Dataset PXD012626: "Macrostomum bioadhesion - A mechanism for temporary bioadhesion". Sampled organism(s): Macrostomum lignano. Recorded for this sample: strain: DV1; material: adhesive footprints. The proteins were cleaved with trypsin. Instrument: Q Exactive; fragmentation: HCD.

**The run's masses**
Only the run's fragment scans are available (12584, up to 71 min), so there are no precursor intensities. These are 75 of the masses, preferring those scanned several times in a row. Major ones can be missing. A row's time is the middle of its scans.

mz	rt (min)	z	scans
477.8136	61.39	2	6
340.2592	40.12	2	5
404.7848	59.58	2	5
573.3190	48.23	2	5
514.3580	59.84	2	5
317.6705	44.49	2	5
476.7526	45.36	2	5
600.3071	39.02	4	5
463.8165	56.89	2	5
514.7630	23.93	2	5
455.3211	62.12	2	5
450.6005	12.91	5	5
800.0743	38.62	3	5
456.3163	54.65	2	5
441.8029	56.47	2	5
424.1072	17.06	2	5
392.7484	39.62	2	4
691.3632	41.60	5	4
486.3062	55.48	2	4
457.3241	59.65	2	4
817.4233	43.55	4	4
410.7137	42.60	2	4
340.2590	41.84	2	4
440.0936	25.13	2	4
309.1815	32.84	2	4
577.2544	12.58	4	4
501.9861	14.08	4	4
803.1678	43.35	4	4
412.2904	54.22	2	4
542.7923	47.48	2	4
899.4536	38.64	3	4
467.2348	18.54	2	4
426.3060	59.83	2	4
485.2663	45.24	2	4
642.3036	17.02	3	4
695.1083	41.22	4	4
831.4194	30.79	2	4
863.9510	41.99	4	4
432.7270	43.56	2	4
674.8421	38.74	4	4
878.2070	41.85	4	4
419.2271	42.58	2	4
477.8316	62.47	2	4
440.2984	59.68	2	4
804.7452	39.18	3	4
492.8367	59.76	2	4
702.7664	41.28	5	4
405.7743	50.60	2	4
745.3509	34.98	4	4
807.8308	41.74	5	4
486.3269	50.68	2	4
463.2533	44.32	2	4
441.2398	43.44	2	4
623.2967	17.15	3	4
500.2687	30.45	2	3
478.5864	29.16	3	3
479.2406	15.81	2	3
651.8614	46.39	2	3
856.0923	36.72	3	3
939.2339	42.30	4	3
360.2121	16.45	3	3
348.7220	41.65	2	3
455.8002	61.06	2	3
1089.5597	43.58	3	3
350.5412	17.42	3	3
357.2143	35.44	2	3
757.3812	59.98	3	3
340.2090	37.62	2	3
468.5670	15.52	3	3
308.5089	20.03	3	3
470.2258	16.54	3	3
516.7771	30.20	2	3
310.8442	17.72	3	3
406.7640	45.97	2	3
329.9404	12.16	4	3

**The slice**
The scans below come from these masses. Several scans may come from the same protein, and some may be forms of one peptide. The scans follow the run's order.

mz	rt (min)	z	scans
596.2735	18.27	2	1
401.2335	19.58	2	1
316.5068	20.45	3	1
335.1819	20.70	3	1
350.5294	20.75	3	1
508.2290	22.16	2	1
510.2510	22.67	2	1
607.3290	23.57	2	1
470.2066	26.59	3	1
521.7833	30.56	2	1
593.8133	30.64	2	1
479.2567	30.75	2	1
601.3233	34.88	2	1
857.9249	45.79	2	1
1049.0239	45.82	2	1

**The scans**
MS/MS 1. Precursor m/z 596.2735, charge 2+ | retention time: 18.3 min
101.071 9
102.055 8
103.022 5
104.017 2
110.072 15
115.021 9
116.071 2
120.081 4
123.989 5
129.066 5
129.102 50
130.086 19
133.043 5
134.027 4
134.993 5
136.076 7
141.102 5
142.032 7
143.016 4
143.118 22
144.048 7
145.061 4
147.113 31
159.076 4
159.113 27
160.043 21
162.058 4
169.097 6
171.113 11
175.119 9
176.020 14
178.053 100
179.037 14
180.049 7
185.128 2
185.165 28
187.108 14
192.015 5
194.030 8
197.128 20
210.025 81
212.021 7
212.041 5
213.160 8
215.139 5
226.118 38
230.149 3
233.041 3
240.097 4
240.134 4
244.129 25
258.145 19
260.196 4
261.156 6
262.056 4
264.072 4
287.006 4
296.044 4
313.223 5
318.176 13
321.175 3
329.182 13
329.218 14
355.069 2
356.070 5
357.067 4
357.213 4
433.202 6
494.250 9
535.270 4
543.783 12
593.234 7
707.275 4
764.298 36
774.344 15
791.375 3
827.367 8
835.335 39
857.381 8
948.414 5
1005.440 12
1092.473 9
Sequence: VSGLAGNC(cam)DGNK
Assignment confidence: very strong, 99%
Next best: -
From: Uncharacterized protein (BOX15_Mlig010738g1, A0A267EIW4)
Ion assignments: y1-H2O = 129.102, y1-NH3 = 130.086, imm. C(cam) = 133.043, y1 = 147.113, a2 = 159.113, b2-H2O = 169.097, b2 = 187.108, b3-H2O = 226.118, int. SGL-H2O = 240.134, b3 = 244.129, int. SGL = 258.145, y2 = 261.156, y3 = 318.176, int. SGLA = 329.182, a4 = 329.218, b4 = 357.213, y4 = 433.202, y5 = 593.234, y6 = 707.275, y7 = 764.298, y8 = 835.335, y9 = 948.414, y10 = 1005.440, y11 = 1092.473

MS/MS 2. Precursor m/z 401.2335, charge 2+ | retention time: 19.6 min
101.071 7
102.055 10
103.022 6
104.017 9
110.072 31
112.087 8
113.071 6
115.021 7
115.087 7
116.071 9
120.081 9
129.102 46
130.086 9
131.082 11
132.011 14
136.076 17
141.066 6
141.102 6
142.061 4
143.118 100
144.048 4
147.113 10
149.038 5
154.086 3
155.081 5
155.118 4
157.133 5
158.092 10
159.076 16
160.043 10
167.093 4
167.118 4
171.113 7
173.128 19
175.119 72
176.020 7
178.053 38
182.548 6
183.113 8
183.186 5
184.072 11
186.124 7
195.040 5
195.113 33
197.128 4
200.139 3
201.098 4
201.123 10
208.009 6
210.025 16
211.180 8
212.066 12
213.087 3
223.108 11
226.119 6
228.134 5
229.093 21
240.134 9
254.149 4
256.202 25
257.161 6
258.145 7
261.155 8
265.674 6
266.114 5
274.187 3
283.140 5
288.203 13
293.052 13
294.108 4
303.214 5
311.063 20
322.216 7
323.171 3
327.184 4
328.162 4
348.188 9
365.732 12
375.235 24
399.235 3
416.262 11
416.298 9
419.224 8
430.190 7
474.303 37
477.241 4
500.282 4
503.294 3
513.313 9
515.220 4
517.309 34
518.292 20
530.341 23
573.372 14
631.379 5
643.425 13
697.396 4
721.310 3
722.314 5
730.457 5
Sequence: NNVVTVR
Assignment confidence: very strong, 99%
Next best: -
From: Uncharacterized protein (BOX15_Mlig010738g1, A0A267EIW4)
Ion assignments: imm. R-NH3 = 112.087, y1-NH3 = 158.092, y1 = 175.119, a2 = 201.098, b2-NH3 = 212.066, b2 = 229.093, y2-NH3 = 257.161, y2 = 274.187, b3 = 328.162, y3 = 375.235, y4 = 474.303, y5 = 573.372

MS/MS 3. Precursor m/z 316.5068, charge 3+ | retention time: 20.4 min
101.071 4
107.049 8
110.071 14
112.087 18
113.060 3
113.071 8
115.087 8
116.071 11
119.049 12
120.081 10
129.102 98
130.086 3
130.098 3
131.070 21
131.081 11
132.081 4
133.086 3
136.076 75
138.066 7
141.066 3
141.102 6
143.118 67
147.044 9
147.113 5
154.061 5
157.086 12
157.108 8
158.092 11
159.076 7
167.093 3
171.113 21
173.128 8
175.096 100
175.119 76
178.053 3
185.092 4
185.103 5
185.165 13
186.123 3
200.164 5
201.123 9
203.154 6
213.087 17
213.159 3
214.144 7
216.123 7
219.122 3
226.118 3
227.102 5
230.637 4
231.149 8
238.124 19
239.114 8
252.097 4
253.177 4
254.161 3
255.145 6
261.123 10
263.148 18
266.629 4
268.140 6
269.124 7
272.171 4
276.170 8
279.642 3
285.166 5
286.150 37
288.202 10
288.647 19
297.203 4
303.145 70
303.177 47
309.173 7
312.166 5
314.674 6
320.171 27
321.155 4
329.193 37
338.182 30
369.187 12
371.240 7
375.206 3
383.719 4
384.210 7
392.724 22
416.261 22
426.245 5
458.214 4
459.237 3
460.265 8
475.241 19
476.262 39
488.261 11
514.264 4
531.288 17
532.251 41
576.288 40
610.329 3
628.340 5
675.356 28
Sequence: YRPDLQR
Assignment confidence: very strong, 99%
Next best: -
From: Uncharacterized protein (BOX15_Mlig010738g1, A0A267EIW4)
Ion assignments: imm. Q = 101.071, imm. R-NH3 = 112.087, imm. Y = 136.076, y1-H2O = 157.108, y1-NH3 = 158.092, y1 = 175.119, b4++ = 266.629, y2-H2O = 285.166, y2-NH3 = 286.150, b2-NH3 = 303.145, y2 = 303.177, y5++ = 314.674, b2 = 320.171, int. RPD = 369.187, y6-H2O++ = 383.719, y6-NH3++ = 384.210, y6++ = 392.724, y3 = 416.261, y4-NH3 = 514.264, y4 = 531.288, b4 = 532.251, y5-H2O = 610.329, y5 = 628.340

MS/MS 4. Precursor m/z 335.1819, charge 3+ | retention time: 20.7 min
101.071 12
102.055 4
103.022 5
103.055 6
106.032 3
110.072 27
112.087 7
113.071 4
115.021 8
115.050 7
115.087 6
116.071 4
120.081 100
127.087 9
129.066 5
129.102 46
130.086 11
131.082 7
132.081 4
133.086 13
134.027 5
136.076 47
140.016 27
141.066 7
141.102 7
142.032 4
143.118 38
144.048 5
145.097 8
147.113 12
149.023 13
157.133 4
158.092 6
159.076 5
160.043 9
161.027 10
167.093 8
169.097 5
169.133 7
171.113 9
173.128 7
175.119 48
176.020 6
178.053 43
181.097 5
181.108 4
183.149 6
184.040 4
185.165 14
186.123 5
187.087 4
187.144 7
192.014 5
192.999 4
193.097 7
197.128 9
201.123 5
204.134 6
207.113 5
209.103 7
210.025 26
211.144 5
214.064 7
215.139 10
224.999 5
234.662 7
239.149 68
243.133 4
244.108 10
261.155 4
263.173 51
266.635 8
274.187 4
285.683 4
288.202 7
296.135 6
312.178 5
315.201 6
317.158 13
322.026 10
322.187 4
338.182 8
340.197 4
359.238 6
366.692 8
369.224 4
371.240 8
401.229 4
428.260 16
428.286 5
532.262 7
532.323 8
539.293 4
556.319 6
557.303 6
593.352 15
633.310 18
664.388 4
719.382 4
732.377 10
Sequence: TGIVTH(cam)YR
Assignment confidence: strong, 90%
Next best: -
From: Uncharacterized protein (BOX15_Mlig010738g1, A0A267EIW4)
Ion assignments: imm. H = 110.072, imm. R-NH3 = 112.087, a2 = 131.082, imm. Y = 136.076, b2-H2O = 141.066, y1-NH3 = 158.092, b2 = 159.076, y1 = 175.119, y3++ = 266.635, y4++ = 317.158, y2 = 338.182, y5++ = 366.692, y3 = 532.262, y4 = 633.310, y5 = 732.377

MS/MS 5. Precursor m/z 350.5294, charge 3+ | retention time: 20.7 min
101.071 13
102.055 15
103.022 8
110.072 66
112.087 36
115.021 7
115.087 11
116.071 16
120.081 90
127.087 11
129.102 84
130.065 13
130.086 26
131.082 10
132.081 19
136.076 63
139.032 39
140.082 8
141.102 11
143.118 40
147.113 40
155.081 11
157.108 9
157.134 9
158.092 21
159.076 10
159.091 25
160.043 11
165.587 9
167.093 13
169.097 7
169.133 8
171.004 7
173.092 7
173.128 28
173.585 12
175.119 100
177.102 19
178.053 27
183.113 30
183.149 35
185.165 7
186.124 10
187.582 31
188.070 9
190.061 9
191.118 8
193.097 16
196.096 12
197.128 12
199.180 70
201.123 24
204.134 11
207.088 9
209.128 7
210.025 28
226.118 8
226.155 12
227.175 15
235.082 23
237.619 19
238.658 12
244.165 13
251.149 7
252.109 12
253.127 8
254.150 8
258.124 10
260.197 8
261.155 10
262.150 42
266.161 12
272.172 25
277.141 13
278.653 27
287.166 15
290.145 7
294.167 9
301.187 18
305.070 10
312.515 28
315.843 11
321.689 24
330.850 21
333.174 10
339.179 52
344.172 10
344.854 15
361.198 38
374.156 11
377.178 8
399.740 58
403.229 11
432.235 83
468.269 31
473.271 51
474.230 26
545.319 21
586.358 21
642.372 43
Sequence: NHRPIAWR
Assignment confidence: very strong, 99%
Next best: -
From: Uncharacterized protein (BOX15_Mlig010738g1, A0A267EIW4)
Ion assignments: imm. H = 110.072, imm. R-NH3 = 112.087, y1-H2O = 157.108, y1-NH3 = 158.092, imm. W = 159.091, y1 = 175.119, b3-NH3++ = 196.096, b2-NH3 = 235.082, b2 = 252.109, y7+++ = 312.515, y5++ = 321.689, y2-NH3 = 344.172, precursor-NH3+++ = 344.854, y2 = 361.198, y6++ = 399.740, y3 = 432.235, y7++ = 468.269, y4 = 545.319, y5 = 642.372

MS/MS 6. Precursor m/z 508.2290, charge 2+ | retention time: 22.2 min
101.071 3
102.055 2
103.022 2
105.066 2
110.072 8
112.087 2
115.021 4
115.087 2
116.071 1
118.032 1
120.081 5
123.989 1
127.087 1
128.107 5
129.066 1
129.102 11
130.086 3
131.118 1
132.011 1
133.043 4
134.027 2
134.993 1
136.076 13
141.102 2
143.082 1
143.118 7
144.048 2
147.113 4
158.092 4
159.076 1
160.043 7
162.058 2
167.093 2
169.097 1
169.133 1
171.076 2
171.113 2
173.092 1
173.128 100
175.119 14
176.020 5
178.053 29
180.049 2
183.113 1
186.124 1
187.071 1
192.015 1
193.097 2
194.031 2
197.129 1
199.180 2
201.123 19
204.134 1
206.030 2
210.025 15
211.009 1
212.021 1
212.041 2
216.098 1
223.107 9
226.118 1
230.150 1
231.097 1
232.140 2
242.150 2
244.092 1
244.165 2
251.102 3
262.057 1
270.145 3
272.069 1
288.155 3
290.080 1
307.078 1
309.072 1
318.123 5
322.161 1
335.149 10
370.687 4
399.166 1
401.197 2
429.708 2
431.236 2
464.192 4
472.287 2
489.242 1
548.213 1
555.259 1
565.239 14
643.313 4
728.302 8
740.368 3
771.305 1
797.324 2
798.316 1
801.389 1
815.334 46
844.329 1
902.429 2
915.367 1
Sequence: SISYTEC(cam)R
Assignment confidence: very strong, 99%
Next best: -
From: Uncharacterized protein (BOX15_Mlig010738g1, A0A267EIW4)
Ion assignments: imm. E = 102.055, imm. R-NH3 = 112.087, imm. C(cam) = 133.043, imm. Y = 136.076, y1-NH3 = 158.092, a2 = 173.128, y1 = 175.119, b2-H2O = 183.113, b2 = 201.123, int. SY-CO = 223.107, int. TE = 231.097, int. SY = 251.102, b3-H2O = 270.145, int. EC(cam)-H2O = 272.069, b3 = 288.155, int. EC(cam) = 290.080, y2-NH3 = 318.123, y2 = 335.149, y6-H2O++ = 399.166, y3 = 464.192, y4-NH3 = 548.213, y4 = 565.239, y5 = 728.302, y6-H2O = 797.324, y6 = 815.334

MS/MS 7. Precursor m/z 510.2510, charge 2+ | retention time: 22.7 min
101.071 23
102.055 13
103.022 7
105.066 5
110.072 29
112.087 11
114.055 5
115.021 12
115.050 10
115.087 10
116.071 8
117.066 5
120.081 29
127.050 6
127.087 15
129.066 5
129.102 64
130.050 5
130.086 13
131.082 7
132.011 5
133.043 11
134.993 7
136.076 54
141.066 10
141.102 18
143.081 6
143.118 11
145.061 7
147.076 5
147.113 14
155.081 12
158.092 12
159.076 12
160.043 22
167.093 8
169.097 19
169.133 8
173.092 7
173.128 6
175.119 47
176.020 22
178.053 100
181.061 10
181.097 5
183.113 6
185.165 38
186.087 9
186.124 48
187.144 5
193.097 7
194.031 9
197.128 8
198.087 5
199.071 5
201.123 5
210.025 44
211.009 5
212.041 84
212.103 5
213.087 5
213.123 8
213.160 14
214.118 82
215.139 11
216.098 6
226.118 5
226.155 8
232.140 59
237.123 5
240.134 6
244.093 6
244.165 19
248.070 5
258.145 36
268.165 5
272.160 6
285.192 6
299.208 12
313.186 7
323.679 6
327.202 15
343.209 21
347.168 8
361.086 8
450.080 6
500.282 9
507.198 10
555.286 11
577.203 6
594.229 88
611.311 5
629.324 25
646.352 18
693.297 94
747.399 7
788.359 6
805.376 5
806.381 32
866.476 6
Sequence: GGVIVSC(cam)DGR
Assignment confidence: very strong, 99%
Next best: -
From: Uncharacterized protein (BOX15_Mlig010738g1, A0A267EIW4)
Ion assignments: imm. R-NH3 = 112.087, b2 = 115.050, imm. C(cam) = 133.043, y1-NH3 = 158.092, y1 = 175.119, a3 = 186.124, b3 = 214.118, y2 = 232.140, a4 = 299.208, b4 = 327.202, y3 = 347.168, y4 = 507.198, y5-NH3 = 577.203, y5 = 594.229, y6 = 693.297, b8 = 788.359, y7 = 806.381

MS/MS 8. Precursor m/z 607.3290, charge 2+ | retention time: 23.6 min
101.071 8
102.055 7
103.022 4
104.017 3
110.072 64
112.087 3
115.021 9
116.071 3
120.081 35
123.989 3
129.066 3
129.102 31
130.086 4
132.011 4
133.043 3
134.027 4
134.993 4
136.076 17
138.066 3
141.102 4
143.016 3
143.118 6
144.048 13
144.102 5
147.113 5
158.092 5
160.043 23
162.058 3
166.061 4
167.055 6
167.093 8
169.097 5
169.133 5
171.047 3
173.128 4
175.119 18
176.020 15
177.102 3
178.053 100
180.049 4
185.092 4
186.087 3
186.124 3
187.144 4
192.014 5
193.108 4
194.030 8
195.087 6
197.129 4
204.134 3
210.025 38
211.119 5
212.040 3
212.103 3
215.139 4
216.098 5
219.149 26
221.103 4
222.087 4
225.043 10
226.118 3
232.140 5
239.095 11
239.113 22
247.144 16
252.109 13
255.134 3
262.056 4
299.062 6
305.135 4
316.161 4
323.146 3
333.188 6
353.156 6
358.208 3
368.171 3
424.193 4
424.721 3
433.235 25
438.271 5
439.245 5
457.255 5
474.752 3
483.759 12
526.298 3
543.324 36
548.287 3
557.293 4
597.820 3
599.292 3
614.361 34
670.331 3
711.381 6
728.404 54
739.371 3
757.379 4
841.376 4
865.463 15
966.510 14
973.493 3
Sequence: VFTHNAPLTGR isolated at M+1
Assignment confidence: very strong, 99%
Next best: -
From: Uncharacterized protein (BOX15_Mlig010738g1, A0A267EIW4)
Ion assignments: imm. H = 110.072, imm. R-NH3 = 112.087, imm. F = 120.081, int. AP-CO = 141.102, y1-NH3 = 158.092, int. AP = 169.097, y1 = 175.119, int. NA = 186.087, int. LT-CO = 187.144, int. LT-H2O = 197.129, int. TH-CO = 211.119, int. LT = 215.139, a2 = 219.149, int. TH-H2O = 221.103, y2 = 232.140, int. TH = 239.113, b2 = 247.144, int. HN = 252.109, y3-NH3 = 316.161, int. HNA = 323.146, y3 = 333.188, int. THN = 353.156, int. THNA = 424.193, y8-NH3++ = 424.721, y8++ = 433.235, y9-H2O++ = 474.752, y9++ = 483.759, y5-NH3 = 526.298, y5 = 543.324, y10-H2O++ = 548.287, y10++ = 557.293, precursor-H2O++ = 597.820, b5 = 599.292, y6 = 614.361, b6 = 670.331, y7-NH3 = 711.381, y7 = 728.404, y8 = 865.463, y9 = 966.510

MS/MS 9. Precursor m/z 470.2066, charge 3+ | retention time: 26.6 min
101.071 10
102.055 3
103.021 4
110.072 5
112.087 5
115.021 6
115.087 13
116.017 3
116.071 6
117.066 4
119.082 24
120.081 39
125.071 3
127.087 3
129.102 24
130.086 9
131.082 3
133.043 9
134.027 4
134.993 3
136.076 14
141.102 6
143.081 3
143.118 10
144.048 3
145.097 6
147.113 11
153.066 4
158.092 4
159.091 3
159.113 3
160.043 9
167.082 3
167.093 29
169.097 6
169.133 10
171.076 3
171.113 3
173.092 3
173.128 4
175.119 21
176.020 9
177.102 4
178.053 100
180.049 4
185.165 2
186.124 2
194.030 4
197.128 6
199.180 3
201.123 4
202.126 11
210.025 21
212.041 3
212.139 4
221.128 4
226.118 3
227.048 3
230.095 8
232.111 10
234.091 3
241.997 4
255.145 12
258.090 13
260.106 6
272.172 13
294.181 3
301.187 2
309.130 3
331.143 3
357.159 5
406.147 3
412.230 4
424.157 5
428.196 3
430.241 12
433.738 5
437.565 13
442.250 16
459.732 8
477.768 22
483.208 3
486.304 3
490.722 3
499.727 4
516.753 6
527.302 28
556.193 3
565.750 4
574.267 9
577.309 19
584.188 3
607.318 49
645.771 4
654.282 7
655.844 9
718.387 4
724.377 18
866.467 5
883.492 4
Sequence: TC(cam)DNH(cam)FFGTPR
Assignment confidence: strong, 90%
Next best: -
From: Uncharacterized protein (BOX15_Mlig010738g1, A0A267EIW4)
Ion assignments: imm. H = 110.072, imm. R-NH3 = 112.087, imm. F = 120.081, imm. C(cam) = 133.043, y1-NH3 = 158.092, y1 = 175.119, a2 = 234.091, y2-NH3 = 255.145, y2 = 272.172, y4-H2O = 412.230, int. DNH(cam) = 424.157, y4 = 430.241, y7++ = 459.732, y8++ = 516.753, y9-NH3++ = 565.750, y9++ = 574.267, y5 = 577.309, int. C(cam)DNH(cam) = 584.188, y10-NH3++ = 645.771, y10++ = 654.282, y6 = 724.377

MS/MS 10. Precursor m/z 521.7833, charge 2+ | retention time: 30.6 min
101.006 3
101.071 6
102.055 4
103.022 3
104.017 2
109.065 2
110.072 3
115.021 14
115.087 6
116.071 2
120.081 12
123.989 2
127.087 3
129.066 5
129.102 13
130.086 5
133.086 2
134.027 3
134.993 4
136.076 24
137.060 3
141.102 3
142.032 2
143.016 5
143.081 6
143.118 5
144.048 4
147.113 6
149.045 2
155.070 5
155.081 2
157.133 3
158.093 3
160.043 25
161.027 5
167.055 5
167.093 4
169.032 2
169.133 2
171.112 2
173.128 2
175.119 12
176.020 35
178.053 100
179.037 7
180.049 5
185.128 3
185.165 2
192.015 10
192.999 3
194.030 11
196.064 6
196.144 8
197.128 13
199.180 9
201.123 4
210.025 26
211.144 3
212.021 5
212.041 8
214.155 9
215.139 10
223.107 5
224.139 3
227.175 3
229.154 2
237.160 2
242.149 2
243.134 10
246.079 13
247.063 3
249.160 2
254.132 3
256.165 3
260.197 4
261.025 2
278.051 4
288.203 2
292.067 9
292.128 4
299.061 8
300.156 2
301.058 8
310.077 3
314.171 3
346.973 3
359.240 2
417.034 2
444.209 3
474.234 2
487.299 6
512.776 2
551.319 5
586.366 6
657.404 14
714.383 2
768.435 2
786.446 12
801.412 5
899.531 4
Sequence: QISYYQLK
Assignment confidence: moderate, 75%
Next best: -
From: Uncharacterized protein (BOX15_Mlig010738g1, A0A267EIW4), if the peptide is right
Ion assignments: a1 = 101.071, y1-H2O = 129.102, y1-NH3 = 130.086, imm. Y = 136.076, y1 = 147.113, a2 = 214.155, b2-H2O = 224.139, b2 = 242.149, y2 = 260.197, b4-H2O = 474.234, precursor-H2O++ = 512.776, y4 = 551.319, y5 = 714.383, y6 = 801.412

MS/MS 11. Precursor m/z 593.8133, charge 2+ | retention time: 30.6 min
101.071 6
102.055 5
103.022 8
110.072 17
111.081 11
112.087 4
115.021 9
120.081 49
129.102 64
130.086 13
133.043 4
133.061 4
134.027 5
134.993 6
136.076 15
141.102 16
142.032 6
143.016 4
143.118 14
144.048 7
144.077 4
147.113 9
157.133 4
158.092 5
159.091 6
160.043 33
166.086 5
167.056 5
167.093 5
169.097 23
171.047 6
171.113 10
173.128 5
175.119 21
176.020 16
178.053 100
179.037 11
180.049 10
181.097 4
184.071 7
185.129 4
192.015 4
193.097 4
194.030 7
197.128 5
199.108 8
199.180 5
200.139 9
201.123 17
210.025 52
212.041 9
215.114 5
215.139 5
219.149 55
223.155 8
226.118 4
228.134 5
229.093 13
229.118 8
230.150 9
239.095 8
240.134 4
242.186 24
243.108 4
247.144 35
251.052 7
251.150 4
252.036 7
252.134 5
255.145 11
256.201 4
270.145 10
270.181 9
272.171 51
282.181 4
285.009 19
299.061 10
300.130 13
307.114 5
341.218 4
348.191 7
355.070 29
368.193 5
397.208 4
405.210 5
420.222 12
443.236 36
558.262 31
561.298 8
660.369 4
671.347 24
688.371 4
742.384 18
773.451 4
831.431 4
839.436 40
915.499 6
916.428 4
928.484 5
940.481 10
Sequence: FVTPALN(deam)GNPR
Assignment confidence: very strong, 99%
Next best: -
From: carbonic anhydrase (A0A1I8HDX5)
Ion assignments: imm. R-NH3 = 112.087, imm. F = 120.081, y1-NH3 = 158.092, y1 = 175.119, a2 = 219.149, b2 = 247.144, int. TPA-H2O = 252.134, y2-NH3 = 255.145, int. TPA = 270.145, y2 = 272.171, int. PAL = 282.181, b3 = 348.191, int. PALN(deam) = 397.208, y8++ = 420.222, y4 = 443.236, y5 = 558.262, y6 = 671.347, y7 = 742.384, y8 = 839.436, y9 = 940.481

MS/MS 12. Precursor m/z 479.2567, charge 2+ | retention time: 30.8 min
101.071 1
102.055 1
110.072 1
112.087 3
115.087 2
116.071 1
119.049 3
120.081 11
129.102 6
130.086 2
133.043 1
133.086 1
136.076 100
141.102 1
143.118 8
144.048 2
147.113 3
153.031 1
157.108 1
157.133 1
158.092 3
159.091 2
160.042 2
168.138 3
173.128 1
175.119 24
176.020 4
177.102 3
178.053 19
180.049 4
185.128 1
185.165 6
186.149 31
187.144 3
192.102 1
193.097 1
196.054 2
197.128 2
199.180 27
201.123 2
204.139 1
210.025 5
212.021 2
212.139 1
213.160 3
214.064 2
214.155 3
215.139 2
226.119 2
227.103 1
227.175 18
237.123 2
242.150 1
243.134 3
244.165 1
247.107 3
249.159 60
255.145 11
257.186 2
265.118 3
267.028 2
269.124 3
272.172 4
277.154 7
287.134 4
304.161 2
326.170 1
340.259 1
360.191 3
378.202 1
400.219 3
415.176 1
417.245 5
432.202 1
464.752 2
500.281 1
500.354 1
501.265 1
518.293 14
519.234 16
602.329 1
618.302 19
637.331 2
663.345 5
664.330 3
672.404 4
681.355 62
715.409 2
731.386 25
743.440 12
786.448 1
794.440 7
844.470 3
Sequence: YIYTLER
Assignment confidence: very strong, 99%
Next best: -
From: Uncharacterized protein (BOX15_Mlig010738g1, A0A267EIW4)
Ion assignments: imm. E = 102.055, imm. R-NH3 = 112.087, imm. Y = 136.076, y1-H2O = 157.108, y1-NH3 = 158.092, y1 = 175.119, int. TL-CO = 187.144, int. TL-H2O = 197.128, int. TL = 215.139, int. YT-CO = 237.123, int. LE = 243.134, int. YT-H2O = 247.107, a2 = 249.159, int. YT = 265.118, b2 = 277.154, y2-NH3 = 287.134, y2 = 304.161, int. IYT-H2O = 360.191, int. IYT = 378.202, y3-NH3 = 400.219, y3 = 417.245, y4-H2O = 500.281, y4-NH3 = 501.265, y4 = 518.293, y5-H2O = 663.345, y5-NH3 = 664.330, y5 = 681.355, y6 = 794.440

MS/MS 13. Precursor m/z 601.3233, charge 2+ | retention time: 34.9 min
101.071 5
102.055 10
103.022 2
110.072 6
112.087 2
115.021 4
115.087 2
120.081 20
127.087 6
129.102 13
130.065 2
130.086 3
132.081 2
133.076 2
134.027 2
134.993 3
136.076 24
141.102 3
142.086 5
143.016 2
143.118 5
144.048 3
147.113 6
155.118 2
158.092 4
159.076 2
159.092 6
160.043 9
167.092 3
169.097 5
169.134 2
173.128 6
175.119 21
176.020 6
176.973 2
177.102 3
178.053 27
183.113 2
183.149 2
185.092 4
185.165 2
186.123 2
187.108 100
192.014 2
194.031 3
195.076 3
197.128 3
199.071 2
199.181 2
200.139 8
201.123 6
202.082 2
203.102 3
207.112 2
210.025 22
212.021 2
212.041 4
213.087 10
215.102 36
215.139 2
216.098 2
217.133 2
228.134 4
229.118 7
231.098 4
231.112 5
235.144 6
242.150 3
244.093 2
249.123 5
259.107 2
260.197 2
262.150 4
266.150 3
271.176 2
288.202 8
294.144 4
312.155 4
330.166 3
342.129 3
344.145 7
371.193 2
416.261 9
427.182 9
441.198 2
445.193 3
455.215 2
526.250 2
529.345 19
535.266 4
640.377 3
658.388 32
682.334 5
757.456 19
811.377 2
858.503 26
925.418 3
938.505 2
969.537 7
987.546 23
Sequence: DVETVELQLR
Assignment confidence: very strong, 99%
Next best: -
From: carbonic anhydrase (A0A1I8HDX5)
Ion assignments: imm. Q = 101.071, imm. E = 102.055, imm. R-NH3 = 112.087, y1-NH3 = 158.092, int. TV-CO = 173.128, y1 = 175.119, int. TV-H2O = 183.113, a2 = 187.108, int. TV = 201.123, int. ET-CO = 203.102, int. ET-H2O = 213.087, b2 = 215.102, int. VE = 229.118, int. ET = 231.098, int. LQ = 242.150, y2-NH3 = 271.176, y2 = 288.202, int. VET-H2O = 312.155, int. VET = 330.166, b3 = 344.145, int. ELQ = 371.193, y3 = 416.261, b4-H2O = 427.182, b4 = 445.193, b5-H2O = 526.250, y4 = 529.345, y5-H2O = 640.377, y5 = 658.388, y6 = 757.456, y7 = 858.503, y8-H2O = 969.537, y8 = 987.546

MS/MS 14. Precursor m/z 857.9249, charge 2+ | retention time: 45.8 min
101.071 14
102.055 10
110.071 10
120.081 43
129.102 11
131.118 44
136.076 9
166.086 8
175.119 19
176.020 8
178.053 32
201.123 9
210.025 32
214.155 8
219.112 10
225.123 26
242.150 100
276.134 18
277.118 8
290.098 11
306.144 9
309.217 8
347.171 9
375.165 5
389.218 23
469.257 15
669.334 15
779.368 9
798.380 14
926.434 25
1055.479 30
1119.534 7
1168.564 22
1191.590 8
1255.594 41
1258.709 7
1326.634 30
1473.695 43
Sequence: LQFASLEQEAEFFR
Assignment confidence: very strong, 99%
Next best: -
From: Nucleosome assembly protein 1-like 4 (BOX15_Mlig001367g3, A0A267G0X8)
Ion assignments: imm. Q = 101.071, imm. E = 102.055, imm. F = 120.081, y1 = 175.119, int. SL = 201.123, a2 = 214.155, int. FA = 219.112, b2-NH3 = 225.123, b2 = 242.150, int. QF = 276.134, int. EF = 277.118, int. FAS = 306.144, int. QFA = 347.171, b3 = 389.218, y3 = 469.257, y5 = 669.334, y6 = 798.380, y7 = 926.434, y8 = 1055.479, y9 = 1168.564, y10 = 1255.594, y11 = 1326.634, y12 = 1473.695

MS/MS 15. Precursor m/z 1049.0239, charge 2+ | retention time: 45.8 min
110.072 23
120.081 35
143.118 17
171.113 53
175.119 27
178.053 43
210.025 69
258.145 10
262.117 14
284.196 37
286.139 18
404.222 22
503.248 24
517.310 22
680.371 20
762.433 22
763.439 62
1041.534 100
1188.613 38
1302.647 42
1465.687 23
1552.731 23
Sequence: AVIFNSYNFPTYYLTQR
Assignment confidence: very strong, 99%
Next best: -
From: carbonic anhydrase (A0A1I8HDX5)
Ion assignments: imm. F = 120.081, a2 = 143.118, b2 = 171.113, y1 = 175.119, int. FN = 262.117, b3 = 284.196, y3 = 404.222, y4 = 517.310, y5 = 680.371, y8 = 1041.534, y9 = 1188.613, y10 = 1302.647, y12 = 1552.731

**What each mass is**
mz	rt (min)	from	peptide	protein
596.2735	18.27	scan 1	VSGLAGNC(cam)DGNK	Uncharacterized protein (A0A267EIW4)
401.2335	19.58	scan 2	NNVVTVR	Uncharacterized protein (A0A267EIW4)
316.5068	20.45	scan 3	YRPDLQR	Uncharacterized protein (A0A267EIW4)
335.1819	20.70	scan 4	TGIVTH(cam)YR	Uncharacterized protein (A0A267EIW4)
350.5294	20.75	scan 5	NHRPIAWR	Uncharacterized protein (A0A267EIW4)
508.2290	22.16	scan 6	SISYTEC(cam)R	Uncharacterized protein (A0A267EIW4)
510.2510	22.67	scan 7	GGVIVSC(cam)DGR	Uncharacterized protein (A0A267EIW4)
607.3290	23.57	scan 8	VFTHNAPLTGR isolated at M+1	Uncharacterized protein (A0A267EIW4)
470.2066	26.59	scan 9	TC(cam)DNH(cam)FFGTPR	Uncharacterized protein (A0A267EIW4)
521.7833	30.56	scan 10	QISYYQLK (uncertain)	Uncharacterized protein (A0A267EIW4), if the peptide is right
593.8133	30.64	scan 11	FVTPALN(deam)GNPR	carbonic anhydrase (A0A1I8HDX5)
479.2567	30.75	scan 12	YIYTLER	Uncharacterized protein (A0A267EIW4)
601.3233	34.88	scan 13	DVETVELQLR	carbonic anhydrase (A0A1I8HDX5)
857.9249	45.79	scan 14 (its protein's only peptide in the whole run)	LQFASLEQEAEFFR	Nucleosome assembly protein 1-like 4 (A0A267G0X8) (rests on one peptide)
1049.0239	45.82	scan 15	AVIFNSYNFPTYYLTQR	carbonic anhydrase (A0A1I8HDX5)

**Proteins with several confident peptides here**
- Scans 1, 2, 3, 4, 5, 6, 7, 8, 9 and 12: 10 peptides of Uncharacterized protein (BOX15_Mlig010738g1, A0A267EIW4). These scans cover residues 60-71, 144-150, 167-174, 199-209, 426-440, 643-652, 932-939, 1340-1346 and 1387-1397 of its 1686 residues. Scan 10 may belong here too.
- Scans 11, 13 and 15: 3 peptides of carbonic anhydrase (A0A1I8HDX5). These scans cover residues 56-72, 233-243 and 547-556 of its 654 residues.